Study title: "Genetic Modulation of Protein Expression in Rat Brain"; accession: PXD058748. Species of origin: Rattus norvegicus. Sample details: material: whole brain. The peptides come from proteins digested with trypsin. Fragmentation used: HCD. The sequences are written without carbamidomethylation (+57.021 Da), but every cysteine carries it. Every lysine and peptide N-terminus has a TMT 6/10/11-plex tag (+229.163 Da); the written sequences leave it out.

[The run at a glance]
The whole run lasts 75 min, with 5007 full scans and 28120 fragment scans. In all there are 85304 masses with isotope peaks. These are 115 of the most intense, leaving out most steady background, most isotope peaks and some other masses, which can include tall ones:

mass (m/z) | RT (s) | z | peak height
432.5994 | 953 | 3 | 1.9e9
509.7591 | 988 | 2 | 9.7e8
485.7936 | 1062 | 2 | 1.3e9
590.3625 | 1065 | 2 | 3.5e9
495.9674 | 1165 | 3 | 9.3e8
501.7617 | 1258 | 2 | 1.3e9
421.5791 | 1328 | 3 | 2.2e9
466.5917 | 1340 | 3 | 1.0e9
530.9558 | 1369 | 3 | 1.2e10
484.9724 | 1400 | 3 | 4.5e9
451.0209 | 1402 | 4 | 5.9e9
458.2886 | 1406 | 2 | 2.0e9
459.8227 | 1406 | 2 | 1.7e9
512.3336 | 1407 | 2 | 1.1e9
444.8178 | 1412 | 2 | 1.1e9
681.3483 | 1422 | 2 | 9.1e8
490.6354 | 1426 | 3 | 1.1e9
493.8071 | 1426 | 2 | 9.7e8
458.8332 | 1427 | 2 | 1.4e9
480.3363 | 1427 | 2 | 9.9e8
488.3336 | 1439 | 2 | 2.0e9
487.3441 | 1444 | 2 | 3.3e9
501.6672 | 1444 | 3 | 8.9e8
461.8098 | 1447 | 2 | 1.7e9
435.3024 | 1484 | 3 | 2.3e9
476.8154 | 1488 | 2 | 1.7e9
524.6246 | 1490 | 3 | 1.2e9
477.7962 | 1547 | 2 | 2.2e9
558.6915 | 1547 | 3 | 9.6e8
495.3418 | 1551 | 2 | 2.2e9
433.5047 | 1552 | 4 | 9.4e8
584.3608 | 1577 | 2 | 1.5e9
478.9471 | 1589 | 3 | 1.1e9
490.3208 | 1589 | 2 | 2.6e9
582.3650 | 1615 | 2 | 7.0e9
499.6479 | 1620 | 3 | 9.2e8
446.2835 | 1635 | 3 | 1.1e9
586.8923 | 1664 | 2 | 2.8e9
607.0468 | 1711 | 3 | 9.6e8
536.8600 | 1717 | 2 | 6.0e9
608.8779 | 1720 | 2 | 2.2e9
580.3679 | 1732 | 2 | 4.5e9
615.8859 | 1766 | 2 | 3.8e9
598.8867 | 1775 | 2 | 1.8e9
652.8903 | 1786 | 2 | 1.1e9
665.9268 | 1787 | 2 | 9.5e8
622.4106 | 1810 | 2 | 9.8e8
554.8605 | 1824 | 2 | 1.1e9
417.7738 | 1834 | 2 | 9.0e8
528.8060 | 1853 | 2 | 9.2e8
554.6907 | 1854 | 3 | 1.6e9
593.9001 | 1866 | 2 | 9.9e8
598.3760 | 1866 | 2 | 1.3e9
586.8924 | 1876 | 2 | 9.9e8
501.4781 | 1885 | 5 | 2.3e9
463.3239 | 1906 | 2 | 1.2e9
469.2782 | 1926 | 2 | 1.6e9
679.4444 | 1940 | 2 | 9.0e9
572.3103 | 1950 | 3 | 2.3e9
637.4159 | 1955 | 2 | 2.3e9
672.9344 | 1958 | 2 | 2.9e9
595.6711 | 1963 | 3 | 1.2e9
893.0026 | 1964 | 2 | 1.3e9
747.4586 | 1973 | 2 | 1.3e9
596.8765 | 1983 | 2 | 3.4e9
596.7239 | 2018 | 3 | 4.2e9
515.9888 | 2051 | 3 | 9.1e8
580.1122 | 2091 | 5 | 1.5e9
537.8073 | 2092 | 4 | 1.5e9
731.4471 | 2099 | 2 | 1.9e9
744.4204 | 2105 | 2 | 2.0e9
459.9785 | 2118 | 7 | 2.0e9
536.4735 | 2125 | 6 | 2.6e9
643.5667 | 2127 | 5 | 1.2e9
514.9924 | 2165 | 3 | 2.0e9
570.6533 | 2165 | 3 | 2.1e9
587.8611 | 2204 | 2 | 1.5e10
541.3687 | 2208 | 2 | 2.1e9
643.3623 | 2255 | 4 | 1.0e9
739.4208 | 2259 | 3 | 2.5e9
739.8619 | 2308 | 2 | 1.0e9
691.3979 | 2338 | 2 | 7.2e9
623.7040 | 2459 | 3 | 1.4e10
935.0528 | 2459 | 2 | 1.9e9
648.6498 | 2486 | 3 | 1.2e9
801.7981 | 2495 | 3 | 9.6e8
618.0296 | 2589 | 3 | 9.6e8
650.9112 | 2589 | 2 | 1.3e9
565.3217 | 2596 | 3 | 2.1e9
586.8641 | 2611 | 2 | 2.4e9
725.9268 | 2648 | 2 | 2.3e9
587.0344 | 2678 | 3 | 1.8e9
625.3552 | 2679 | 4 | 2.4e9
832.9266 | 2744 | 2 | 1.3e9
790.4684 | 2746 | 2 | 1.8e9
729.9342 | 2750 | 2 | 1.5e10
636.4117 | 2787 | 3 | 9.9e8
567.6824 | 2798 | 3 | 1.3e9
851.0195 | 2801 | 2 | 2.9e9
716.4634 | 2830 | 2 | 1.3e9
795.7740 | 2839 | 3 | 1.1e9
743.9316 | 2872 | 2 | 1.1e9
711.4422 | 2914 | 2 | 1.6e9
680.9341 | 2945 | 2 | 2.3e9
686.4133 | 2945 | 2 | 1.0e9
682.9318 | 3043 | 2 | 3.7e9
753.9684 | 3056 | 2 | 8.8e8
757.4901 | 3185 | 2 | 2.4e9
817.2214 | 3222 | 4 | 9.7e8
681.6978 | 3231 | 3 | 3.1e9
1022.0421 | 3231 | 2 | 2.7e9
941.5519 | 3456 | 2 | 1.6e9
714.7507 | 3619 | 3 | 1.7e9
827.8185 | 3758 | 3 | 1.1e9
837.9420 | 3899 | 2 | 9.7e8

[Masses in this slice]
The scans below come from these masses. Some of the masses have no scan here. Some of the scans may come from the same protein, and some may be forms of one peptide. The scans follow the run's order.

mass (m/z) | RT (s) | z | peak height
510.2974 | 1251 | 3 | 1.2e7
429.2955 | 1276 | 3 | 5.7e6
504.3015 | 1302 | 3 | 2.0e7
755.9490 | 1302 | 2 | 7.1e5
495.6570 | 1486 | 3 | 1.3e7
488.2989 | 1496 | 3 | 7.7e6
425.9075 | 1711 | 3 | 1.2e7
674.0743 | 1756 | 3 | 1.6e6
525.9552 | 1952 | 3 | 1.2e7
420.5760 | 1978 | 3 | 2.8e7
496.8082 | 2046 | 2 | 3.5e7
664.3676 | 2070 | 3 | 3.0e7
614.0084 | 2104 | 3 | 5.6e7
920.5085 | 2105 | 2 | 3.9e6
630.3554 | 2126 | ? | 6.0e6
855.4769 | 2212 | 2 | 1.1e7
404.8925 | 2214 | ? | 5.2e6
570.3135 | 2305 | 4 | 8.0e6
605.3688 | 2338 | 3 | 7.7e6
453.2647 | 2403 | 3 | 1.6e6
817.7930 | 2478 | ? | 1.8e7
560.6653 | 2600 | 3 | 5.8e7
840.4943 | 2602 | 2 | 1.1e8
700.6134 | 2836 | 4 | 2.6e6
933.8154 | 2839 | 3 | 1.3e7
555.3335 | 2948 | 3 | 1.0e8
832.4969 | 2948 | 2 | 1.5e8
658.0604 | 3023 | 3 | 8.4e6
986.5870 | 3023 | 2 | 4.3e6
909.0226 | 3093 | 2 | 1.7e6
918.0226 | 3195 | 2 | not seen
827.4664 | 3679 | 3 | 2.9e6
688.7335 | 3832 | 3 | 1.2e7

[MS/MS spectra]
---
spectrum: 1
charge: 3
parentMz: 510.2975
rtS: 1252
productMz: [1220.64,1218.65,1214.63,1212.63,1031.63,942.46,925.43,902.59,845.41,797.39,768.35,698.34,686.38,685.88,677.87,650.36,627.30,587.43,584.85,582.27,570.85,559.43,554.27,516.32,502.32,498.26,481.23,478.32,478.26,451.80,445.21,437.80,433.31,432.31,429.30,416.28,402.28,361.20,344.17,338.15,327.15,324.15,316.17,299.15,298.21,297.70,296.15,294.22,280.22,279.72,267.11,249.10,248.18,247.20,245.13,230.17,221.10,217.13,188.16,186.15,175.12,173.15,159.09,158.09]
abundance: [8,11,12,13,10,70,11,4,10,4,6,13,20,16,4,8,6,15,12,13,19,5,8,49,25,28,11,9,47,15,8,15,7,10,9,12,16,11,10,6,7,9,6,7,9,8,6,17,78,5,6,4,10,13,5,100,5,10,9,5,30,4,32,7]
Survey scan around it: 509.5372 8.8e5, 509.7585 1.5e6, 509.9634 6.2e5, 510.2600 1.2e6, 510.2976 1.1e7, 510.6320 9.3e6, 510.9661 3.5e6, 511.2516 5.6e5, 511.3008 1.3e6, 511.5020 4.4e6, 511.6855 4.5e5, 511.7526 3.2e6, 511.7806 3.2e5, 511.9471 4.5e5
Suggested sequence: KPFAEHWR
Probability: 99%
From: Succinate dehydrogenase [ubiquinone] flavoprotein subunit, mitochondrial (Sdha, Q920L2)
Assigned peaks:
ion	m/z
y(1)-NH3	158.09
imm(W)	159.09
y(1)	175.12
tag ion	230.17
b(1)(2+)	294.22
internal-PFA	316.17
internal-AEH	338.15
y(2)-NH3	344.17
y(2)	361.20
b(3)(2+)	416.28
internal-PFAE	445.21
b(4)(2+)	451.80
y(3)-NH3	481.23
y(3)	498.26
b(5)(2+)	516.32
a(1)	559.43
internal-PFAEH	582.27
b(6)(2+)	584.85
b(1)	587.43
y(4)	627.30
y(5)	698.34
internal-PFAEHW	768.35
y(6)	845.41
b(4)	902.59
y(7)-NH3	925.43
y(7)	942.46
b(5)	1031.63

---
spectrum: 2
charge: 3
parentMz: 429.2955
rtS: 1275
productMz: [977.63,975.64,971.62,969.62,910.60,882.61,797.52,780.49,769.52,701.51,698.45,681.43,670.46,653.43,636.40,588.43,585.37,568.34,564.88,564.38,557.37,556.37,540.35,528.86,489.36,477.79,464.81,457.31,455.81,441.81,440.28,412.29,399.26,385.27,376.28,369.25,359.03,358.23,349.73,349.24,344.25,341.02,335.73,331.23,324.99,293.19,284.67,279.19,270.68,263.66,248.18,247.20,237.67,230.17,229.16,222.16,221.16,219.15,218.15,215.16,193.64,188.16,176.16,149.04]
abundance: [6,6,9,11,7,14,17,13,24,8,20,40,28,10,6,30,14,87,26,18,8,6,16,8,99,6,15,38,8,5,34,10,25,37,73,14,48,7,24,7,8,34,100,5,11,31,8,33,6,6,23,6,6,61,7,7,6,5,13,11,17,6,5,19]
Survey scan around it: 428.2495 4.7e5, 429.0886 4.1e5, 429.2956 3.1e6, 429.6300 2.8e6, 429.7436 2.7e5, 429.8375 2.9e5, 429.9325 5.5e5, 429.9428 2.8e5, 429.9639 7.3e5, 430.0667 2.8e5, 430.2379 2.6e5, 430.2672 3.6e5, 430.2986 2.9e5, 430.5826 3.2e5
Suggested sequence: RAQLVLK
Probability: 99%
From: Coiled-coil domain-containing protein 127 (Ccdc127, Q6PEB9)
Assigned peaks:
ion	m/z
b(1)(2+)	193.64
b(2)(2+)	229.16
tag ion	230.17
b(3)-NH3(2+)	284.67
b(3)(2+)	293.19
b(4)(2+)	349.73
y(1)	376.28
b(5)(2+)	399.26
b(2)-NH3	440.28
b(6)(2+)	455.81
b(2)	457.31
y(2)	489.36
a(3)	557.37
b(3)-NH3	568.34
b(3)	585.37
y(3)	588.43
a(4)	670.46
b(4)-NH3	681.43
b(4)	698.45
y(4)	701.51
a(5)	769.52
b(5)-NH3	780.49
b(5)	797.52
a(6)	882.61
b(6)	910.60

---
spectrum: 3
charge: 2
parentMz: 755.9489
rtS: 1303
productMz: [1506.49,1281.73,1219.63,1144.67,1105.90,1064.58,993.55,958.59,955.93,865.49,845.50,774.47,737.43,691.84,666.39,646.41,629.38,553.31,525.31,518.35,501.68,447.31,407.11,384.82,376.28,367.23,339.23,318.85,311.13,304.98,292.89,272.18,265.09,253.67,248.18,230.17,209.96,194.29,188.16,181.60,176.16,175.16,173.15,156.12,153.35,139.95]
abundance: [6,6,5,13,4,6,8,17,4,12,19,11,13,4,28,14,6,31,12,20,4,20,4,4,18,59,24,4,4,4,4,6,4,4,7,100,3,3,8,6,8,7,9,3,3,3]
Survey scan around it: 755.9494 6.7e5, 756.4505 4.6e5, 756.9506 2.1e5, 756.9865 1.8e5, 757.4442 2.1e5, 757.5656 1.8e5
Suggested sequence: HWLAQQAAK
Probability: 99%
From: Large ribosomal subunit protein bL9m (Mrpl9, Q641X9)
Assigned peaks:
ion	m/z
tag ion	230.17
a(1)	339.23
b(1)	367.23
y(1)	376.28
y(2)	447.31
y(3)	518.35
a(2)	525.31
b(2)	553.31
y(4)-NH3	629.38
y(4)	646.41
b(3)	666.39
b(4)	737.43
y(5)	774.47
y(6)	845.50
b(5)	865.49
y(7)	958.59
b(6)	993.55
b(7)	1064.58
y(8)	1144.67

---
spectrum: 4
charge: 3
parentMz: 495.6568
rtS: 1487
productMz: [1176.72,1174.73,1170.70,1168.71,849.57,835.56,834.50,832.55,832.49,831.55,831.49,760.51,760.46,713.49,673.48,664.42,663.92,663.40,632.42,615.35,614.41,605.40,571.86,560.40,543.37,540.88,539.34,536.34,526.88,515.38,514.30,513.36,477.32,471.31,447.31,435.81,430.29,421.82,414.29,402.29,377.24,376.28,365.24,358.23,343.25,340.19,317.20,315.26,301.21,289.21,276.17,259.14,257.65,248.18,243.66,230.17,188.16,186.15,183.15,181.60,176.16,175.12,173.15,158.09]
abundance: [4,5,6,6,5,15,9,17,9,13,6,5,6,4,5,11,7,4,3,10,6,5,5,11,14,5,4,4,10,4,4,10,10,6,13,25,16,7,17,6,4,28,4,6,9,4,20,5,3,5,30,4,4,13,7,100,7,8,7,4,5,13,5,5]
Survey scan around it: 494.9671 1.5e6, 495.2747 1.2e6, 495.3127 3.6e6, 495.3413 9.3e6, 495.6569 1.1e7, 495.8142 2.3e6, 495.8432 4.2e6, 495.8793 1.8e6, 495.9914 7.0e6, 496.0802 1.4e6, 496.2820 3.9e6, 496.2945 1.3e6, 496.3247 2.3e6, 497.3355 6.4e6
Suggested sequence: LAVKPIETR
Probability: 99%
From: NEFA-interacting nuclear protein NIP30 (Psme3ip1, Q6AY90)
Assigned peaks:
ion	m/z
y(1)-NH3	158.09
y(1)	175.12
tag ion	230.17
y(2)-NH3	259.14
y(2)	276.17
a(1)	315.26
internal-PIE	340.19
b(1)	343.25
b(2)	414.29
b(4)(2+)	435.81
b(3)	513.36
y(7)(2+)	536.34
b(6)(2+)	540.88
y(8)(2+)	571.86
b(7)(2+)	605.40
y(5)	615.35

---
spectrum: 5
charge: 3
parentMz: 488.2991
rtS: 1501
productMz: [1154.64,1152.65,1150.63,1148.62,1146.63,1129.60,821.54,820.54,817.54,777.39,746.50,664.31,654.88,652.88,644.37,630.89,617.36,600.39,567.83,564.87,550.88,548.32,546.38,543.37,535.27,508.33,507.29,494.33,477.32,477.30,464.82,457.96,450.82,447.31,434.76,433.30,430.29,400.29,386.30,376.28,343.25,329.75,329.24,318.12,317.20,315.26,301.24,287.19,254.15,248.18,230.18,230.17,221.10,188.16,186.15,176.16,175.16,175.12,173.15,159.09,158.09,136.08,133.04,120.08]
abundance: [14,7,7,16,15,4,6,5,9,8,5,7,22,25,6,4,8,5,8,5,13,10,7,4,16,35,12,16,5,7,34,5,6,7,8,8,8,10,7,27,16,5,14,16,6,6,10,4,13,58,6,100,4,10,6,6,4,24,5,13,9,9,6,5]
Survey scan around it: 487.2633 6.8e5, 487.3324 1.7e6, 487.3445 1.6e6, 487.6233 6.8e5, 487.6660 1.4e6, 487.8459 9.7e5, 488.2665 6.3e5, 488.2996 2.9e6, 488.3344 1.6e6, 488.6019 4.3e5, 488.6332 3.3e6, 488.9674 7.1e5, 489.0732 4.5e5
Suggested sequence: VKLESLCR
Probability: 99%
From: Tetratricopeptide repeat protein 7B (Ttc7b, A0A8I6A7F1)
Assigned peaks:
ion	m/z
imm(C(cam))	133.04
y(1)-NH3	158.09
y(1)	175.12
tag ion	230.17
a(1)	301.24
y(2)-NH3	318.12
b(1)	329.24
b(3)(2+)	400.29
b(4)(2+)	464.82
b(5)(2+)	508.33
y(4)	535.27
b(6)(2+)	564.87
y(7)(2+)	567.83
internal-KLE	600.39
y(5)	664.31
y(6)	777.39

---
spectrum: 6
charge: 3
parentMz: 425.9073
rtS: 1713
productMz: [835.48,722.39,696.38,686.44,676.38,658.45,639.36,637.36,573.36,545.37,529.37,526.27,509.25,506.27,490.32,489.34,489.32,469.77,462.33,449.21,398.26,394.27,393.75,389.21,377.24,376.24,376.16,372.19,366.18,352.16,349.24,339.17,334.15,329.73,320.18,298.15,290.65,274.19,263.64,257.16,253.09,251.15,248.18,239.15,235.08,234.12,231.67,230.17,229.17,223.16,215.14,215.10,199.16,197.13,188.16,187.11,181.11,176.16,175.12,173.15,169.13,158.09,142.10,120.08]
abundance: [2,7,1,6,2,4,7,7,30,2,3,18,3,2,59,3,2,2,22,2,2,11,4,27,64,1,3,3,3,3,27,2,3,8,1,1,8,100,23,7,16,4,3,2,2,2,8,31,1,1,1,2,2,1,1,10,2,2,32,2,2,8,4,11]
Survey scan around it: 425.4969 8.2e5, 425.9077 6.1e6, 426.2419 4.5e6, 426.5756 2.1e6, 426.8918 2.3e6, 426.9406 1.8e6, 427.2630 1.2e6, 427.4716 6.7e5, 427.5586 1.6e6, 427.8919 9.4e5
Suggested sequence: FIM[Oxidation]LHDVR
Probability: 99%
From: Trafficking protein particle complex 2 (Trappc2, Q5BJL8)
Assigned peaks:
ion	m/z
imm(F)	120.08
y(1)-NH3	158.09
y(1)	175.12
internal-DV-CO	187.11
internal-DV	215.10
internal-LH-CO	223.16
tag ion	230.17
internal-LH	251.15
internal-HD	253.09
y(2)-NH3	257.16
y(4)(2+)	263.64
y(2)	274.19
y(5)(2+)	320.18
a(1)	349.24
internal-HDV	352.16
internal-LHD	366.18
y(3)-NH3	372.19
b(1)	377.24
y(3)	389.21
a(2)	462.33
b(2)	490.32
y(4)-NH3	509.25
y(4)	526.27
b(3)-CH4SO	573.36
b(3)	637.36
y(5)	639.36
b(4)-CH4SO	686.44
y(6)-CH4SO	722.39
y(7)-CH4SO	835.48

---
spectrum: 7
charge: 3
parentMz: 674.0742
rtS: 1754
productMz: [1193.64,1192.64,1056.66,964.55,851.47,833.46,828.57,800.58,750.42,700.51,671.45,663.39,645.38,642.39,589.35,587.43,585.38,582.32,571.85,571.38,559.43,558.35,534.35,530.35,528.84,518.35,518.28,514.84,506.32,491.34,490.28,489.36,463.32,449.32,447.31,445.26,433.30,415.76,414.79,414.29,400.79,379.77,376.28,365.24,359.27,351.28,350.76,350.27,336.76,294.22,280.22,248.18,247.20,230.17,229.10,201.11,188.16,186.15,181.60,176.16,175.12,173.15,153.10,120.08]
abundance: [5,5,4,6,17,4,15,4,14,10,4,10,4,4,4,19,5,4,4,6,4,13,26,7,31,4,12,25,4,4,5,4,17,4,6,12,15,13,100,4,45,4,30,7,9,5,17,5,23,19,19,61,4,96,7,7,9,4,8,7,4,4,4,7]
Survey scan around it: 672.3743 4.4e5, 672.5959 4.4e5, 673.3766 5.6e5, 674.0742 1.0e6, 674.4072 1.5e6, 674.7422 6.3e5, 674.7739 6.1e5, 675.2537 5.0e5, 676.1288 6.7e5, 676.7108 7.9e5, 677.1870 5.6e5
Suggested sequence: KLQPMITSETGK
Probability: 99%
From: Serum response factor (Srf, A6JIQ4)
Assigned peaks:
ion	m/z
internal-PM-CO	201.11
internal-PM	229.10
tag ion	230.17
b(1)(2+)	294.22
b(2)(2+)	350.76
y(1)	376.28
b(3)(2+)	414.79
y(2)	433.30
b(4)(2+)	463.32
b(5)(2+)	528.84
y(3)	534.35
a(1)	559.43
b(6)(2+)	585.38
b(1)	587.43
y(4)-H2O	645.38
y(4)	663.39
b(2)	700.51
y(5)	750.42
a(3)	800.58
b(3)	828.57
y(6)-H2O	833.46
y(6)	851.47
y(7)	964.55
b(5)	1056.66
y(9)	1192.64
y(9) isotope	1193.64

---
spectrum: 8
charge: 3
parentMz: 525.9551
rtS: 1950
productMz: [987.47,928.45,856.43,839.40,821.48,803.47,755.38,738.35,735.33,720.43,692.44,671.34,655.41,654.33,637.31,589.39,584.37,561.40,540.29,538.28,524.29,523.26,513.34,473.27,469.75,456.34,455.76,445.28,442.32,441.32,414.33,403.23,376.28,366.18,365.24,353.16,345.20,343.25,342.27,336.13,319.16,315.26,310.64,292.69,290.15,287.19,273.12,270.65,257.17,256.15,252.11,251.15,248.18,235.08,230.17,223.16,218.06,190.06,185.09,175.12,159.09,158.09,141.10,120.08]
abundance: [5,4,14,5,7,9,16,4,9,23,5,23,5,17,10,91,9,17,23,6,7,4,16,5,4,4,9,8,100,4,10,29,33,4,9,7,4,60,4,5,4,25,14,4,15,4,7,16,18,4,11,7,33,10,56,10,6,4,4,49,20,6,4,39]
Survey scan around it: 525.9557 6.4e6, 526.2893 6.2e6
Suggested sequence: IVFMTTNHIDR
Probability: 99%
From: Mitochondrial chaperone BCS1 (Bcs1l, A6JVV4)
Assigned peaks:
ion	m/z
imm(F)	120.08
y(1)-NH3	158.09
y(1)	175.12
internal-HI-CO	223.16
tag ion	230.17
internal-HI	251.15
internal-NH	252.11
y(4)(2+)	270.65
y(2)-NH3	273.12
y(2)	290.15
a(1)	315.26
y(5)-NH3(2+)	319.16
b(1)	343.25
internal-TNH	353.16
internal-HID	366.18
y(3)	403.23
a(2)	414.33
b(2)	442.32
y(4)-NH3	523.26
y(4)	540.29
a(3)	561.40
b(3)	589.39
y(5)-NH3	637.31
y(5)	654.33
a(4)	692.44
b(4)	720.43
y(6)-NH3	738.35
y(6)	755.38
b(5)-H2O	803.47
b(5)	821.48
y(7)-NH3	839.40
y(7)	856.43
y(8)	987.47

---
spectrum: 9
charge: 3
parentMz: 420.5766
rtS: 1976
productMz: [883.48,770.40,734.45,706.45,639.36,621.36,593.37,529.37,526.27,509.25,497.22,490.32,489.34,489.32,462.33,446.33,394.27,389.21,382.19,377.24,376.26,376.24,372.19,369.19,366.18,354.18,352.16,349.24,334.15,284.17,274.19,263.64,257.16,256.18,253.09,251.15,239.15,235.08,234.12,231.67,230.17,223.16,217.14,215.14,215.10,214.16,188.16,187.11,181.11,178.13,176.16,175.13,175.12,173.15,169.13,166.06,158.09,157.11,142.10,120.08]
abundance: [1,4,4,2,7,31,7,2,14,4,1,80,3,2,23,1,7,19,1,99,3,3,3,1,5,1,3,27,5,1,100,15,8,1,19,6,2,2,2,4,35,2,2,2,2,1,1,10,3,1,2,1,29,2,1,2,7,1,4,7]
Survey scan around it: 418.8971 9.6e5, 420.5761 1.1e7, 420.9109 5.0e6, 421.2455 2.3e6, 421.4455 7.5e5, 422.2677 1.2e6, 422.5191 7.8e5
Against scan 6, the neutral mass is about 15.99 Da lighter. Shared peaks include that scan's b(1), b(2), y(1), y(2), y(3), y(4), y(4)(2+) and y(5). Moved by the same mass: that scan's b(3) to 621.36.
Suggested sequence: FIMLHDVR
Probability: 99%
From: Trafficking protein particle complex 2 (Trappc2, Q5BJL8)
Assigned peaks:
ion	m/z
imm(F)	120.08
y(1)-H2O	157.11
y(1)-NH3	158.09
y(1)	175.12
internal-DV-CO	187.11
internal-DV	215.10
internal-LH-CO	223.16
tag ion	230.17
internal-LH	251.15
internal-HD	253.09
y(2)-H2O	256.18
y(2)-NH3	257.16
y(4)(2+)	263.64
y(2)	274.19
a(1)	349.24
internal-HDV	352.16
internal-LHD	366.18
y(3)-NH3	372.19
b(1)	377.24
internal-MLH	382.19
y(3)	389.21
a(2)	462.33
b(2)	490.32
internal-MLHD	497.22
y(4)-NH3	509.25
y(4)	526.27
a(3)	593.37
b(3)	621.36
y(5)	639.36
a(4)	706.45
b(4)	734.45
y(6)	770.40
y(7)	883.48

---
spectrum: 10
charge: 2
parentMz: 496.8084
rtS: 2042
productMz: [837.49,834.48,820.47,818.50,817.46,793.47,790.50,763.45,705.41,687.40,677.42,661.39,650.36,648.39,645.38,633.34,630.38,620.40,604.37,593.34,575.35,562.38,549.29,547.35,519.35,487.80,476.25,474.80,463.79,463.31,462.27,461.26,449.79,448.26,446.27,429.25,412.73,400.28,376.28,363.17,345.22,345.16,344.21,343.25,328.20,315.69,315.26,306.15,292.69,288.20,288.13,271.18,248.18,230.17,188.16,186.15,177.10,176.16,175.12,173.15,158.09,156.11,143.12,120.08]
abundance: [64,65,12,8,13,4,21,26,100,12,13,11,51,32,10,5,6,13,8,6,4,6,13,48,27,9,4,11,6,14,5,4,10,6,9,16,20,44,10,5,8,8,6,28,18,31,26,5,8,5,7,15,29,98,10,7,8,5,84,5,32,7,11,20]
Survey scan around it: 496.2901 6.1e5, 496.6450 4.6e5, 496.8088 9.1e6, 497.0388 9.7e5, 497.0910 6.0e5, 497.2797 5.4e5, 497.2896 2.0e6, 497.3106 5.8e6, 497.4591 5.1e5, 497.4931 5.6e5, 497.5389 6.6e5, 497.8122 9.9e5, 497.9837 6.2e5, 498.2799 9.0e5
Suggested sequence: LGFTGLR
Probability: 90%
From: Chronophin (Pdxp, Q8VD52)
Assigned peaks:
ion	m/z
imm(F)	120.08
y(1)-NH3	158.09
y(1)	175.12
tag ion	230.17
y(2)-NH3	271.18
internal-GFT-H2O	288.13
y(2)	288.20
internal-GFT	306.15
a(1)	315.26
y(3)-NH3	328.20
b(1)	343.25
y(3)	345.22
internal-GFTG	363.17
b(2)	400.28
y(4)-NH3	429.25
y(4)	446.27
p-H2O(2+)	487.80
a(3)	519.35
b(3)	547.35
y(5)	593.34
a(4)	620.40
b(4)-H2O	630.38
y(6)-NH3	633.34
b(4)	648.39
y(6)	650.36
a(5)	677.42
b(5)-H2O	687.40
b(5)	705.41
a(6)	790.50
b(6)	818.50

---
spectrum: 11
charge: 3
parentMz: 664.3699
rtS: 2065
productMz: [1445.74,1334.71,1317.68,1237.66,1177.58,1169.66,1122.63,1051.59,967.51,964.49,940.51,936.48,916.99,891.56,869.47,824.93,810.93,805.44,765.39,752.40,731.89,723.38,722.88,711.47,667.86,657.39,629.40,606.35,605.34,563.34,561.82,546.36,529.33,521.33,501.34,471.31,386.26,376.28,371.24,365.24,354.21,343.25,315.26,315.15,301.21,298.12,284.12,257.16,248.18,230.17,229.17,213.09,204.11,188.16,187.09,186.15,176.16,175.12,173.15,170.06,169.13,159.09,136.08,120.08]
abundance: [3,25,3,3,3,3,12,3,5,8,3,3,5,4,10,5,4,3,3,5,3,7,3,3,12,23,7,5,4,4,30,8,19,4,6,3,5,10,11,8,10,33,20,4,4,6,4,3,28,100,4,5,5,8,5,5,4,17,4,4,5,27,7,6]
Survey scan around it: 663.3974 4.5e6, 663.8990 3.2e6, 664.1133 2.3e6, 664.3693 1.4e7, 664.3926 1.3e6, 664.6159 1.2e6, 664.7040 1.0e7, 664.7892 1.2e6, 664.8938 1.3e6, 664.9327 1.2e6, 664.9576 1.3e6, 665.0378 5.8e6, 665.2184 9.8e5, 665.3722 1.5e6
Suggested sequence: LWQPDACYKPVR
Probability: 99%
From: Anillin, actin binding protein (Anln, A0A8I6AE50)
Assigned peaks:
ion	m/z
imm(Y)	136.08
imm(W)	159.09
y(1)	175.12
internal-PD	213.09
tag ion	230.17
y(2)-NH3	257.16
internal-PDA	284.12
internal-WQ	315.15
a(1)	315.26
b(1)	343.25
y(3)-NH3	354.21
y(3)	371.24
a(2)	501.34
internal-YK	521.33
b(2)	529.33
y(7)(2+)	561.82
a(3)	629.40
b(3)	657.39
y(9)(2+)	667.86
y(4)-NH3	711.47
y(10)-H2O(2+)	722.88
y(10)-NH3(2+)	723.38
y(10)(2+)	731.89
internal-ACYK	752.40
b(9)(2+)	810.93
y(11)(2+)	824.93
b(5)	869.47
y(5)	891.56
b(6)	940.51
y(6)	1051.59
y(7)	1122.63
y(8)	1237.66
y(9)-NH3	1317.68
y(9)	1334.71
y(10)-NH3	1445.74

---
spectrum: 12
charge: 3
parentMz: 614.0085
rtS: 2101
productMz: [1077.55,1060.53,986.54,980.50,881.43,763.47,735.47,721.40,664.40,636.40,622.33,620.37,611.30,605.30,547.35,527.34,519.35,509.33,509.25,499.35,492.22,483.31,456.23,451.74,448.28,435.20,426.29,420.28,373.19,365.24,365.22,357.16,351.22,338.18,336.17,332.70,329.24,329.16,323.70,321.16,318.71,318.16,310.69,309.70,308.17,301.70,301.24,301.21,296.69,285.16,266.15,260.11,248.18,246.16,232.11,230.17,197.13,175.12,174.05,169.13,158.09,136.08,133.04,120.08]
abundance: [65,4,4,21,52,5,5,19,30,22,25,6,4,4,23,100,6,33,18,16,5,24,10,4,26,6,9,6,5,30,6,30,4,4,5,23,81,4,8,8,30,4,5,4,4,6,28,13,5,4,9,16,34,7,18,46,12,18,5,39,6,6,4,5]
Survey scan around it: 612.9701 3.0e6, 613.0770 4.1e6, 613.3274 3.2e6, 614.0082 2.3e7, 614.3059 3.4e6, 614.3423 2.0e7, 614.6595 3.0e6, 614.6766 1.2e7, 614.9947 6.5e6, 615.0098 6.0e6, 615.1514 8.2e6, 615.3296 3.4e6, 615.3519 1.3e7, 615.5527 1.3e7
Suggested sequence: VPTHVPVCVLGNYR
Probability: 99%
From: Rab-like protein 6 (Rabl6, A6JT87)
Assigned peaks:
ion	m/z
imm(C(cam))	133.04
imm(Y)	136.08
y(1)-NH3	158.09
internal-VP-CO	169.13
y(1)	175.12
internal-VP	197.13
tag ion	230.17
internal-VC-CO	232.11
internal-VC	260.11
internal-LGN	285.16
a(1)	301.24
internal-PTH-H2O	318.16
y(2)-NH3	321.16
b(4)-H2O(2+)	323.70
b(1)	329.24
b(4)(2+)	332.70
internal-PTH	336.17
y(2)	338.18
internal-PVC	357.16
internal-CVL	373.19
b(2)	426.29
y(3)-NH3	435.20
internal-VPVC	456.23
y(4)-NH3	492.22
a(3)	499.35
y(4)	509.25
b(3)-H2O	509.33
b(3)	527.34
y(5)-NH3	605.30
y(5)	622.33
a(4)	636.40
b(4)	664.40
y(6)	721.40
a(5)	735.47
b(5)	763.47
y(7)	881.43
y(8)	980.50
y(9)-NH3	1060.53
y(9)	1077.55

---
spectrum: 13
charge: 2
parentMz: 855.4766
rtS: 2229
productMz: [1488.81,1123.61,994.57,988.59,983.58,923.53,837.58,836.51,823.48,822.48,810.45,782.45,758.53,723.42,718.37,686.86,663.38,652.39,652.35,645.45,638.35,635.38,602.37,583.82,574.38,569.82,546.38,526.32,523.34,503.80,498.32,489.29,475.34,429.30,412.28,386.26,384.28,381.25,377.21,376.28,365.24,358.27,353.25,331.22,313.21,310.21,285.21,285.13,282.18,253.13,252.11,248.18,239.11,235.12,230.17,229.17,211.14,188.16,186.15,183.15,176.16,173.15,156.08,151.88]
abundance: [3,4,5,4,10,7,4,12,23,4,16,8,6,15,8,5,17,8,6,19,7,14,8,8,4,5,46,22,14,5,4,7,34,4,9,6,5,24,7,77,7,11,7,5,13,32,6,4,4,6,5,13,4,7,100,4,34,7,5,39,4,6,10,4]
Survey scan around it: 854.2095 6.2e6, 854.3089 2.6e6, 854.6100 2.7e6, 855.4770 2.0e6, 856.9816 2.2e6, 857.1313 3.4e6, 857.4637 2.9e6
Suggested sequence: M[Oxidation]VNHFIAEFK
Probability: 99%
From: Heat shock cognate 71 kDa protein (Hspa8, P63018)
Assigned peaks:
ion	m/z
tag ion	230.17
y(1)-H2O	358.27
y(1)	376.28
b(1)	377.21
b(2)-CH4SO	412.28
y(2)	523.34
b(3)-CH4SO	526.32
y(3)	652.39
b(4)-CH4SO	663.38
y(4)	723.42
b(5)-CH4SO	810.45
p-CH4SO(2+)	823.48
y(5)	836.51
b(6)-CH4SO	923.53
y(6)	983.58
b(7)-CH4SO	994.57
b(8)-CH4SO	1123.61

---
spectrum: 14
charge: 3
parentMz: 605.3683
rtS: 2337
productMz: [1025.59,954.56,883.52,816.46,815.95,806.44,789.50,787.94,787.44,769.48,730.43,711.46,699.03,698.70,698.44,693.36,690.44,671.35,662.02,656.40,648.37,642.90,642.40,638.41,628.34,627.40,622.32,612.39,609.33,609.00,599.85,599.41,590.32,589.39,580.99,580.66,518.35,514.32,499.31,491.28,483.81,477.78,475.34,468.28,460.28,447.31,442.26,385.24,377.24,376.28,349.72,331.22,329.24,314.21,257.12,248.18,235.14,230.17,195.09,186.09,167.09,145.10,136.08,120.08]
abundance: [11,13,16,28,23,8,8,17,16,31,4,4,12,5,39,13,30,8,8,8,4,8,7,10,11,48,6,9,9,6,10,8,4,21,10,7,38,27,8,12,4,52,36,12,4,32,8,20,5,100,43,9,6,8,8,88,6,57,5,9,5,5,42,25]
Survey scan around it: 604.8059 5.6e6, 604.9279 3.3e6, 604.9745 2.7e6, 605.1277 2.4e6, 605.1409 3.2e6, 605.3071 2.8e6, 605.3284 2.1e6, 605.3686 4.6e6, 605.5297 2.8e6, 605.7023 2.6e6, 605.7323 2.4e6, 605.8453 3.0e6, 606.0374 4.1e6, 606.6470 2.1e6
Suggested sequence: GLNLAANAAVTAAAK
Probability: 99%
From: Receptor expression-enhancing protein (Reep2, A0A0G2K1L5)
Assigned peaks:
ion	m/z
tag ion	230.17
internal-AAN	257.12
y(1)	376.28
y(2)	447.31
b(3)	514.32
y(3)	518.35
y(4)	589.39
a(4)	599.41
b(4)	627.40
y(5)	690.44
b(5)	698.44
b(6)	769.48
y(6)	789.50
b(7)	883.52
b(8)	954.56
b(9)	1025.59

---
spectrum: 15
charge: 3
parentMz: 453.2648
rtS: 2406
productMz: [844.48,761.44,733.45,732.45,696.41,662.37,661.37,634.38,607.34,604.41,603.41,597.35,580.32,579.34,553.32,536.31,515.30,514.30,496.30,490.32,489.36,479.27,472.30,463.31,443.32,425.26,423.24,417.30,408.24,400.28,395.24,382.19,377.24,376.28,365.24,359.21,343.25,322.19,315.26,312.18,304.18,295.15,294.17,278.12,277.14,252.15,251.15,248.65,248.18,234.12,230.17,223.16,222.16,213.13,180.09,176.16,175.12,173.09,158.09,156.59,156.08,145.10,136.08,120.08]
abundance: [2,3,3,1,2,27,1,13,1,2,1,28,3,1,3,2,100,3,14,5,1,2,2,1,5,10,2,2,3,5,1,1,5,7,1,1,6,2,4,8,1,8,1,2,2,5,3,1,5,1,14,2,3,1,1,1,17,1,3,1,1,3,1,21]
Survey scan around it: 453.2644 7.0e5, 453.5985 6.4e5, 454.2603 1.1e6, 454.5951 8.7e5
Suggested sequence: LGDFVTALHR
Probability: 99%
From: Atrial natriuretic peptide receptor 1 (Npr1, P18910)
Assigned peaks:
ion	m/z
imm(F)	120.08
internal-TA-CO	145.10
y(2)(2+)	156.59
y(1)-NH3	158.09
internal-TA	173.09
y(1)	175.12
y(3)(2+)	213.13
internal-LH-CO	223.16
tag ion	230.17
y(4)(2+)	248.65
internal-LH	251.15
y(2)-H2O	294.17
y(2)-NH3	295.15
y(2)	312.18
a(1)	315.26
internal-ALH	322.19
b(1)	343.25
b(2)	400.28
y(3)-NH3	408.24
internal-TALH	423.24
y(3)	425.26
y(4)-NH3	479.27
y(4)	496.30
b(3)	515.30
y(5)-H2O	579.34
y(5)-NH3	580.32
y(5)	597.35
a(4)	634.38
b(4)	662.37
y(6)	696.41
a(5)	733.45
b(5)	761.44
b(6)-H2O	844.48

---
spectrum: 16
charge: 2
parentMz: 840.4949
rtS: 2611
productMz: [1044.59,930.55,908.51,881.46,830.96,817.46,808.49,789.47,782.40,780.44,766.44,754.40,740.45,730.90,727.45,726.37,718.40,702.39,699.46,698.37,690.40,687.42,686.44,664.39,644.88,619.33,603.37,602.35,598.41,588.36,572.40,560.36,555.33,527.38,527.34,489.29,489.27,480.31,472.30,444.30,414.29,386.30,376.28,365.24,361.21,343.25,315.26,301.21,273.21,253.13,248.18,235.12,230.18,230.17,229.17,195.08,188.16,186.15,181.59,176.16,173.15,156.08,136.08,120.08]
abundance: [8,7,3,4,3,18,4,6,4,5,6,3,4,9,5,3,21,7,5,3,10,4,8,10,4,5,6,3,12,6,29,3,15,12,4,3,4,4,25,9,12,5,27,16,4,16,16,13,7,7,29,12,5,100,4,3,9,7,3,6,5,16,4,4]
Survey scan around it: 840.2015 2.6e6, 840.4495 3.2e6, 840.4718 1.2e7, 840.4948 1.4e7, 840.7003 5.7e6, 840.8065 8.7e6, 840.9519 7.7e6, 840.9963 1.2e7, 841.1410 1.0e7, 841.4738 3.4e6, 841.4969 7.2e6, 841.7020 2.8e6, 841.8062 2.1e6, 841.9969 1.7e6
Suggested sequence: LEM[Oxidation]YVLNPVK
Probability: 99%
From: Microtubule-associated protein 1B (Map1b, P15205)
Assigned peaks:
ion	m/z
imm(Y)	136.08
tag ion	230.17
a(1)	315.26
b(1)	343.25
y(1)	376.28
a(2)	444.30
b(2)	472.30
b(3)-CH4SO	555.33
y(3)	572.40
b(3)	619.33
y(4)	686.44
b(4)-CH4SO	718.40
a(4)	754.40
b(4)	782.40
p-CH4SO(2+)	808.49
b(5)-CH4SO	817.46
b(5)	881.46
b(6)-CH4SO	930.55
b(7)-CH4SO	1044.59

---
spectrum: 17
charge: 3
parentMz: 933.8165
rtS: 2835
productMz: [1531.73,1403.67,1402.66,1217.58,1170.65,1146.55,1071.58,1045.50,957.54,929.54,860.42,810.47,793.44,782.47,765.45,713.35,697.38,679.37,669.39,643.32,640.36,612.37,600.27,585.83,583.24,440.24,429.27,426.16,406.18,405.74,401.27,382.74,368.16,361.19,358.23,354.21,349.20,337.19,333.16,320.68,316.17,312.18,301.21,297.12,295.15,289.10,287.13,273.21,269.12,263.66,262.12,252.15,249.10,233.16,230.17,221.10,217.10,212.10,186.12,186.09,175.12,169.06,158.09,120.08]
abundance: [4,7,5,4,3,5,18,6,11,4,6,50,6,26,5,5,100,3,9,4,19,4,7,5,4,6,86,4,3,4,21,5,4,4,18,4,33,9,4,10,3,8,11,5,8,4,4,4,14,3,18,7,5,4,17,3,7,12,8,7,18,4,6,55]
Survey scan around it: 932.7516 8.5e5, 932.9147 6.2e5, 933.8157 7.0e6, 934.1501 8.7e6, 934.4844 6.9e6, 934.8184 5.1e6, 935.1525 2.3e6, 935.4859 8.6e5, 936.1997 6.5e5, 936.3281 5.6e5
Suggested sequence: AGAPNGLFNVVQGGAATGQFLCQHR
Probability: 99%
From: 4-trimethylaminobutyraldehyde dehydrogenase (Aldh9a1, Q9JLJ3)
Assigned peaks:
ion	m/z
imm(F)	120.08
y(1)-NH3	158.09
y(1)	175.12
internal-QG	186.09
internal-PN	212.10
tag ion	230.17
internal-FN	262.12
internal-PNG	269.12
a(1)	273.21
internal-TGQ	287.13
internal-CQ	289.10
y(2)-NH3	295.15
b(1)	301.21
y(2)	312.18
internal-GQF	333.16
b(2)	358.23
internal-FNV	361.19
a(3)	401.27
internal-CQH	426.16
b(3)	429.27
y(3)	440.24
y(4)-NH3	583.24
y(4)	600.27
a(5)	612.37
b(5)	640.36
internal-PNGLFN	643.32
a(6)	669.39
b(6)-H2O	679.37
b(6)	697.38
y(5)	713.35
a(7)	782.47
b(7)-NH3	793.44
b(7)	810.47
y(6)	860.42
a(8)	929.54
b(8)	957.54
y(8)	1045.50
b(9)	1071.58
y(9)	1146.55
b(10)	1170.65
y(10)	1217.58
y(13)	1402.66
y(13) isotope	1403.67

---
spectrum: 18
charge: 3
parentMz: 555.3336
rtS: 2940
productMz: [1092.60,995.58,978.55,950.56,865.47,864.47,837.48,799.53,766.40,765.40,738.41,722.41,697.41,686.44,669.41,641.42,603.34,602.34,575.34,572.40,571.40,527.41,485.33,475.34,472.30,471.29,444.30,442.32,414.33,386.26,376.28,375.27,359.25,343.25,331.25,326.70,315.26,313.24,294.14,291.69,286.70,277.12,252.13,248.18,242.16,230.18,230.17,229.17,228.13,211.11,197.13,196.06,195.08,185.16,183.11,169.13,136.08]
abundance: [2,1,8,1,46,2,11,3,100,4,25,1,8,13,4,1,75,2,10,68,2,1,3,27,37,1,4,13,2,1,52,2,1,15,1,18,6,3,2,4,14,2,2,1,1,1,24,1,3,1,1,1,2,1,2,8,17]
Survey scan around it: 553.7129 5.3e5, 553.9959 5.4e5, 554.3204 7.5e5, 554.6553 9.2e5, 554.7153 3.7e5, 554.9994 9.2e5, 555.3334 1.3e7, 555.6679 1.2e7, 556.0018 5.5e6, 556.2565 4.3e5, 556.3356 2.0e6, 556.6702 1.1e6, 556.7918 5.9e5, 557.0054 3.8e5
Compared with scan 16, the neutral mass is about 16.00 Da lighter. Shared peaks include scan 16's b(1), b(2), y(1), y(3) and y(4). Shifted by that mass: scan 16's b(3) to 603.34, b(4) to 766.40, b(5) to 865.47.
Suggested sequence: LEMYVLNPVK
Probability: 99%
From: Microtubule-associated protein 1B (Map1b, P15205)
Assigned peaks:
ion	m/z
imm(Y)	136.08
internal-PV-CO	169.13
internal-PV	197.13
internal-LN	228.13
tag ion	230.17
y(3)(2+)	286.70
a(1)	315.26
b(1)	343.25
y(1)-NH3	359.25
y(1)	376.28
a(2)	444.30
b(2)	472.30
y(2)	475.34
y(3)	572.40
a(3)	575.34
b(3)	603.34
y(4)-NH3	669.41
y(4)	686.44
a(4)	738.41
b(4)	766.40
y(5)	799.53
a(5)	837.48
b(5)	865.47
a(6)	950.56
b(6)	978.55
b(7)	1092.60

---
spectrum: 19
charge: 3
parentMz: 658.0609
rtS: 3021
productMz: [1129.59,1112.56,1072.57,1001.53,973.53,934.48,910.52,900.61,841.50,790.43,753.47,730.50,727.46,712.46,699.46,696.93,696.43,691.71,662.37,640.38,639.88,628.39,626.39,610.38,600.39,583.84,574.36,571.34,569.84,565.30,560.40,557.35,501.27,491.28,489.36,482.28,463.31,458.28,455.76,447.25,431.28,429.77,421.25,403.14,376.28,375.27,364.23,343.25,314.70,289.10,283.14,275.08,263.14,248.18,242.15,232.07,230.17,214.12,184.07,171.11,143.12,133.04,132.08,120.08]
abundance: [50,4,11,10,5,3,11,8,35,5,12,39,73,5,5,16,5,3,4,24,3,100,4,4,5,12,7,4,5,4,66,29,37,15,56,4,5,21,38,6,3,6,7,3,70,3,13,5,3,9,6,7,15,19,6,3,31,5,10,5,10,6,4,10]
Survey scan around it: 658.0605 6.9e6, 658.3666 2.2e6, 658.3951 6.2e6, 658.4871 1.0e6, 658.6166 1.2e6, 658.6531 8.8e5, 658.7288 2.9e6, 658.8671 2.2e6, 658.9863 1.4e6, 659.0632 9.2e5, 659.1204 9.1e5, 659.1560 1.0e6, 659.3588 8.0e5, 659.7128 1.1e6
Suggested sequence: IDVAVNCAGIAVAIK
Probability: 99%
From: 3-hydroxyacyl-CoA dehydrogenase type-2 (Hsd17b10, O70351)
Assigned peaks:
ion	m/z
imm(C(cam))	133.04
internal-VA-CO	143.12
internal-VA	171.11
internal-VN	214.12
tag ion	230.17
internal-CA	232.07
internal-AGI	242.15
internal-NC	275.08
internal-CAG	289.10
b(1)	343.25
y(1)	376.28
internal-NCAG	403.14
b(2)	458.28
y(2)	489.36
b(3)	557.35
y(3)	560.40
a(4)	600.39
b(4)-H2O	610.38
b(4)	628.39
a(5)	699.46
b(5)	727.46
y(5)	730.50
b(6)	841.50
y(7)	900.61
a(7)	973.53
b(7)	1001.53
b(8)	1072.57
b(9)-NH3	1112.56
b(9)	1129.59

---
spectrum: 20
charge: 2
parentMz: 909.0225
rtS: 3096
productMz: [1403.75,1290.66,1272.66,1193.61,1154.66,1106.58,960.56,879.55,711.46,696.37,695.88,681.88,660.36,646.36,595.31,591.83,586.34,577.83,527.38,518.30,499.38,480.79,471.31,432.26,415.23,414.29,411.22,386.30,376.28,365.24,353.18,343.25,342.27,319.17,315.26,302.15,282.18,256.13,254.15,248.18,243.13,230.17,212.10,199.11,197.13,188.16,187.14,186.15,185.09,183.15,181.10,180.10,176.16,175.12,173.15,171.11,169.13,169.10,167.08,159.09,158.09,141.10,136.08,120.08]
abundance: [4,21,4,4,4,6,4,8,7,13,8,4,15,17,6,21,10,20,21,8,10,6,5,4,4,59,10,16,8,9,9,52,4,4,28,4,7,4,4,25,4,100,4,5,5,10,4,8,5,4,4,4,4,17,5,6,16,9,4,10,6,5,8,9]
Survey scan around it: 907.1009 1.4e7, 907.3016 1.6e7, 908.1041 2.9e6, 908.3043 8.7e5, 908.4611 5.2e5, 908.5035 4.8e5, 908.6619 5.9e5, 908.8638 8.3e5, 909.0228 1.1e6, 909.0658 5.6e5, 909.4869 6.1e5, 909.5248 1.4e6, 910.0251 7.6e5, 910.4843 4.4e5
Suggested sequence: LALPSPALEYTLGSR
Probability: 99%
From: Interferon regulatory factor 2 binding protein 1 (Irf2bp1, D4AAZ8)
Assigned peaks:
ion	m/z
imm(Y)	136.08
internal-PA-CO	141.10
y(1)-NH3	158.09
internal-PS-H2O	167.08
internal-PA	169.10
internal-LG	171.11
y(1)	175.12
internal-PS	185.09
tag ion	230.17
internal-LE	243.13
internal-SPA	256.13
internal-ALP	282.18
y(3)-NH3	302.15
a(1)	315.26
y(3)	319.17
b(1)	343.25
internal-PSPA	353.18
a(2)	386.30
internal-PALE	411.22
b(2)	414.29
y(4)-NH3	415.23
y(4)	432.26
a(3)	499.38
b(3)	527.38
internal-PSPALE	595.31
y(6)	696.37
b(5)	711.46
b(7)	879.55
y(10)	1106.58
y(11)	1193.61
y(12)-H2O	1272.66
y(12)	1290.66
y(13)	1403.75

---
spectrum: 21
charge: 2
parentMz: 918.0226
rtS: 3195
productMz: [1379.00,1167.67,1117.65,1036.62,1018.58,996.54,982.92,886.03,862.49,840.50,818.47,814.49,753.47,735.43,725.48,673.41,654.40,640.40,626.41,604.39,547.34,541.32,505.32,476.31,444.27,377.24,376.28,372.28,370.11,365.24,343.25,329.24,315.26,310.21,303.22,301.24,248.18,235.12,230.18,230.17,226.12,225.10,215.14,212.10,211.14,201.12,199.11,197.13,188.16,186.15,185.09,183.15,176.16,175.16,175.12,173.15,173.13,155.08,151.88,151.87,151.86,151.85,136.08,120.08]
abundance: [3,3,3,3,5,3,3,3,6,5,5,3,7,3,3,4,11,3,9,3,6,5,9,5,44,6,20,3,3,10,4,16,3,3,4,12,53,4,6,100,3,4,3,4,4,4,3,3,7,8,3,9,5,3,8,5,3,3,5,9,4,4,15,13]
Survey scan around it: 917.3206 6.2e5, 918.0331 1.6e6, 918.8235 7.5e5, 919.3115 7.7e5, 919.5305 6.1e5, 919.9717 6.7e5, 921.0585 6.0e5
Suggested sequence: VDPLVSLM[Oxidation]MVEK
Probability: 95%
From: 26S proteasome regulatory subunit 8 (Psmc5, P62198)
Assigned peaks:
ion	m/z
tag ion	230.17
a(1)	301.24
internal-PLV	310.21
b(1)	329.24
y(1)	376.28
b(2)	444.27
y(2)	505.32
b(3)	541.32
y(3)	604.39
a(4)	626.41
b(4)	654.40
a(5)	725.48
y(4)	735.43
b(5)	753.47
y(5)-CH4SO	818.47
b(6)	840.50
p-CH4SO(2+)	886.03
y(7)-CH4SO	1018.58
b(8)-CH4SO	1036.62
y(8)-CH4SO	1117.65
b(9)-CH4SO	1167.67

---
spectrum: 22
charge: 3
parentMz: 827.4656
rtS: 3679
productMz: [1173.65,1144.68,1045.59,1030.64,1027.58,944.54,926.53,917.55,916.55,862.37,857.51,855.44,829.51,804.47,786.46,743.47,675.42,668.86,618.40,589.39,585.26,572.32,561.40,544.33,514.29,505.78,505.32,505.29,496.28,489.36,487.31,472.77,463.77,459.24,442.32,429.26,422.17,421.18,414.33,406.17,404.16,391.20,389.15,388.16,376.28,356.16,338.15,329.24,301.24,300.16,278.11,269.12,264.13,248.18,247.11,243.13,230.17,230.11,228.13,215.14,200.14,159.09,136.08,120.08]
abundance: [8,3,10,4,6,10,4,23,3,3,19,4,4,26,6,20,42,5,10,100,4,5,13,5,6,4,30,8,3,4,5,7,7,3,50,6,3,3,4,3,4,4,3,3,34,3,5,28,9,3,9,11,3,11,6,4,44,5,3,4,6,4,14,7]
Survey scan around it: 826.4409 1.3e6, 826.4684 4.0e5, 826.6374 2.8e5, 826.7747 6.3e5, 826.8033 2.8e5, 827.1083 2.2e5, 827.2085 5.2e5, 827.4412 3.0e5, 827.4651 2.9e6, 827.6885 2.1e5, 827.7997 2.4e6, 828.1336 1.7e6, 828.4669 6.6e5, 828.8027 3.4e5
Suggested sequence: VLFPGNSTQYNILEGLEK
Probability: 99%
From: Microtubule-associated protein 1B (Map1b, P15205)
Assigned peaks:
ion	m/z
imm(F)	120.08
imm(Y)	136.08
internal-NI-CO	200.14
internal-LE-CO	215.14
internal-NI	228.13
internal-TQ	230.11
tag ion	230.17
internal-LE	243.13
internal-PGN	269.12
internal-YN	278.11
internal-LEG	300.16
a(1)	301.24
b(1)	329.24
internal-PGNS	356.16
y(1)	376.28
internal-YNI	391.20
internal-QYN	406.17
a(2)	414.33
b(2)	442.32
y(2)-H2O	487.31
y(2)	505.32
a(3)	561.40
internal-PGNSTQ	585.26
b(3)	589.39
y(3)	618.40
y(4)	675.42
b(5)	743.47
y(5)-H2O	786.46
y(5)	804.47
a(6)	829.51
b(6)	857.51
a(7)	916.55
y(6)	917.55
b(7)-H2O	926.53
b(7)	944.54
b(8)-H2O	1027.58
y(7)	1030.64
b(8)	1045.59
y(8)	1144.68
b(9)	1173.65

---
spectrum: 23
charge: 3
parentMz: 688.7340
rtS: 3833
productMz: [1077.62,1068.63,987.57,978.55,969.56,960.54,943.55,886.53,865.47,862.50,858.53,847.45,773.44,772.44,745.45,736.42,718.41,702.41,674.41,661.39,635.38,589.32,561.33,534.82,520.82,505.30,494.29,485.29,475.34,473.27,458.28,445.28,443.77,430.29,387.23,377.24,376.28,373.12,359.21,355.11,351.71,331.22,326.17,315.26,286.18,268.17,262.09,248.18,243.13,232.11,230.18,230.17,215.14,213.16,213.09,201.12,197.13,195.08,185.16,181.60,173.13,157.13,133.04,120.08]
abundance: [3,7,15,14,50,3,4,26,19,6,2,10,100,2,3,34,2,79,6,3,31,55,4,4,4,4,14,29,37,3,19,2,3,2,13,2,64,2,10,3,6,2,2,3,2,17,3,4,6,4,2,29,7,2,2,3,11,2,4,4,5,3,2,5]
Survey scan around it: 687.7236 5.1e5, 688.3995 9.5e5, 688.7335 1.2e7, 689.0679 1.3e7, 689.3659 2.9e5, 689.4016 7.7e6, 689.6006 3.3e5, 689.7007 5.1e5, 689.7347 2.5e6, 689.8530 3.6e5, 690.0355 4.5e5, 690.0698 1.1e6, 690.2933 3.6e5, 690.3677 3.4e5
Suggested sequence: EVMLALTVLETCVK
Probability: 99%
From: Target of myb1 like 2 membrane trafficking protein (Tom1l2, A0A8I5ZP70)
Assigned peaks:
ion	m/z
imm(C(cam))	133.04
internal-TV-CO	173.13
internal-VL-CO	185.16
internal-LT-H2O	197.13
internal-TV	201.12
internal-VL	213.16
internal-LT	215.14
tag ion	230.17
internal-LE	243.13
internal-TC	262.09
internal-ALT-H2O	268.17
internal-ALT	286.18
a(1)	331.22
b(1)	359.21
y(1)	376.28
a(2)	430.29
b(2)	458.28
y(2)	475.34
a(3)	561.33
b(3)	589.32
y(3)	635.38
a(4)	674.41
b(4)	702.41
y(4)-H2O	718.41
y(4)	736.42
a(5)	745.45
b(5)	773.44
y(5)-H2O	847.45
a(6)	858.53
y(5)	865.47
b(6)	886.53
y(6)-H2O	960.54
b(7)-H2O	969.56
y(6)	978.55
b(7)	987.57
b(8)-H2O	1068.63
y(7)	1077.62

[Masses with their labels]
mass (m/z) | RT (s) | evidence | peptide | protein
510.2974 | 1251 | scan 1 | KPFAEHWR | Sdha
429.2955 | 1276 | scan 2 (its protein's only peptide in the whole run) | RAQLVLK | Ccdc127 (rests on one peptide)
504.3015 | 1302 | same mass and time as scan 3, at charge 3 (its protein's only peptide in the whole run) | HWLAQQAAK | Mrpl9 (rests on one peptide)
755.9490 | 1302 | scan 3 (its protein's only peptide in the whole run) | HWLAQQAAK | Mrpl9 (rests on one peptide)
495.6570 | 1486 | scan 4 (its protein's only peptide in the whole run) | LAVKPIETR | Psme3ip1 (rests on one peptide)
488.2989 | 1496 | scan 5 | VKLESLCR | Ttc7b
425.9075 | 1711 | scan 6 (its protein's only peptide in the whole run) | FIM[Oxidation]LHDVR | Trappc2 (rests on one peptide)
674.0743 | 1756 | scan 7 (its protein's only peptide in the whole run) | KLQPMITSETGK | Srf (rests on one peptide)
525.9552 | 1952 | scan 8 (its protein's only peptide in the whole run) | IVFMTTNHIDR | Bcs1l (rests on one peptide)
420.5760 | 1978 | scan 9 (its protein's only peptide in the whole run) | FIMLHDVR | Trappc2 (rests on one peptide)
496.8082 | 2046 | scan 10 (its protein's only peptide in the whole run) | LGFTGLR | Pdxp (rests on one peptide)
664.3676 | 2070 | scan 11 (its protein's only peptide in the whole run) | LWQPDACYKPVR | Anln (rests on one peptide)
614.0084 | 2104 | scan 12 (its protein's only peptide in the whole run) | VPTHVPVCVLGNYR | Rabl6 (rests on one peptide)
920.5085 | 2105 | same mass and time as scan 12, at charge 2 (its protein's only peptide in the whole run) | VPTHVPVCVLGNYR | Rabl6 (rests on one peptide)
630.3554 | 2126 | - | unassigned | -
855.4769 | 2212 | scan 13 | M[Oxidation]VNHFIAEFK | Hspa8
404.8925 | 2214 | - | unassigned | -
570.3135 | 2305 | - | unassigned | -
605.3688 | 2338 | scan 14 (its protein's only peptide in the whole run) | GLNLAANAAVTAAAK | Reep2 (rests on one peptide)
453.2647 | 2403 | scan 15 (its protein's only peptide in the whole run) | LGDFVTALHR | Npr1 (rests on one peptide)
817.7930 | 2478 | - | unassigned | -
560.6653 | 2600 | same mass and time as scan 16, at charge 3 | LEM[Oxidation]YVLNPVK | Map1b
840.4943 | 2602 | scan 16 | LEM[Oxidation]YVLNPVK | Map1b
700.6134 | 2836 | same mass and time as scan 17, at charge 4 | AGAPNGLFNVVQGGAATGQFLCQHR | Aldh9a1
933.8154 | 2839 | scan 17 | AGAPNGLFNVVQGGAATGQFLCQHR | Aldh9a1
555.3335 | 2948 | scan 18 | LEMYVLNPVK | Map1b
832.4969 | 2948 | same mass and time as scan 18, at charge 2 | LEMYVLNPVK | Map1b
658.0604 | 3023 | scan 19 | IDVAVNCAGIAVAIK | Hsd17b10
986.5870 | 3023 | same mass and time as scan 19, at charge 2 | IDVAVNCAGIAVAIK | Hsd17b10
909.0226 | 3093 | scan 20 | LALPSPALEYTLGSR | Irf2bp1
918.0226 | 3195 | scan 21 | VDPLVSLM[Oxidation]MVEK | Psmc5
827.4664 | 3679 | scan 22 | VLFPGNSTQYNILEGLEK | Map1b
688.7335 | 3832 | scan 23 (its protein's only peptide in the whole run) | EVMLALTVLETCVK | Tom1l2 (rests on one peptide)

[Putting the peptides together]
- Scans 16, 18 and 22: 2 peptides of Microtubule-associated protein 1B (Map1b, P15205). These scans cover residues 420-429 and 487-504 of its 2461 residues.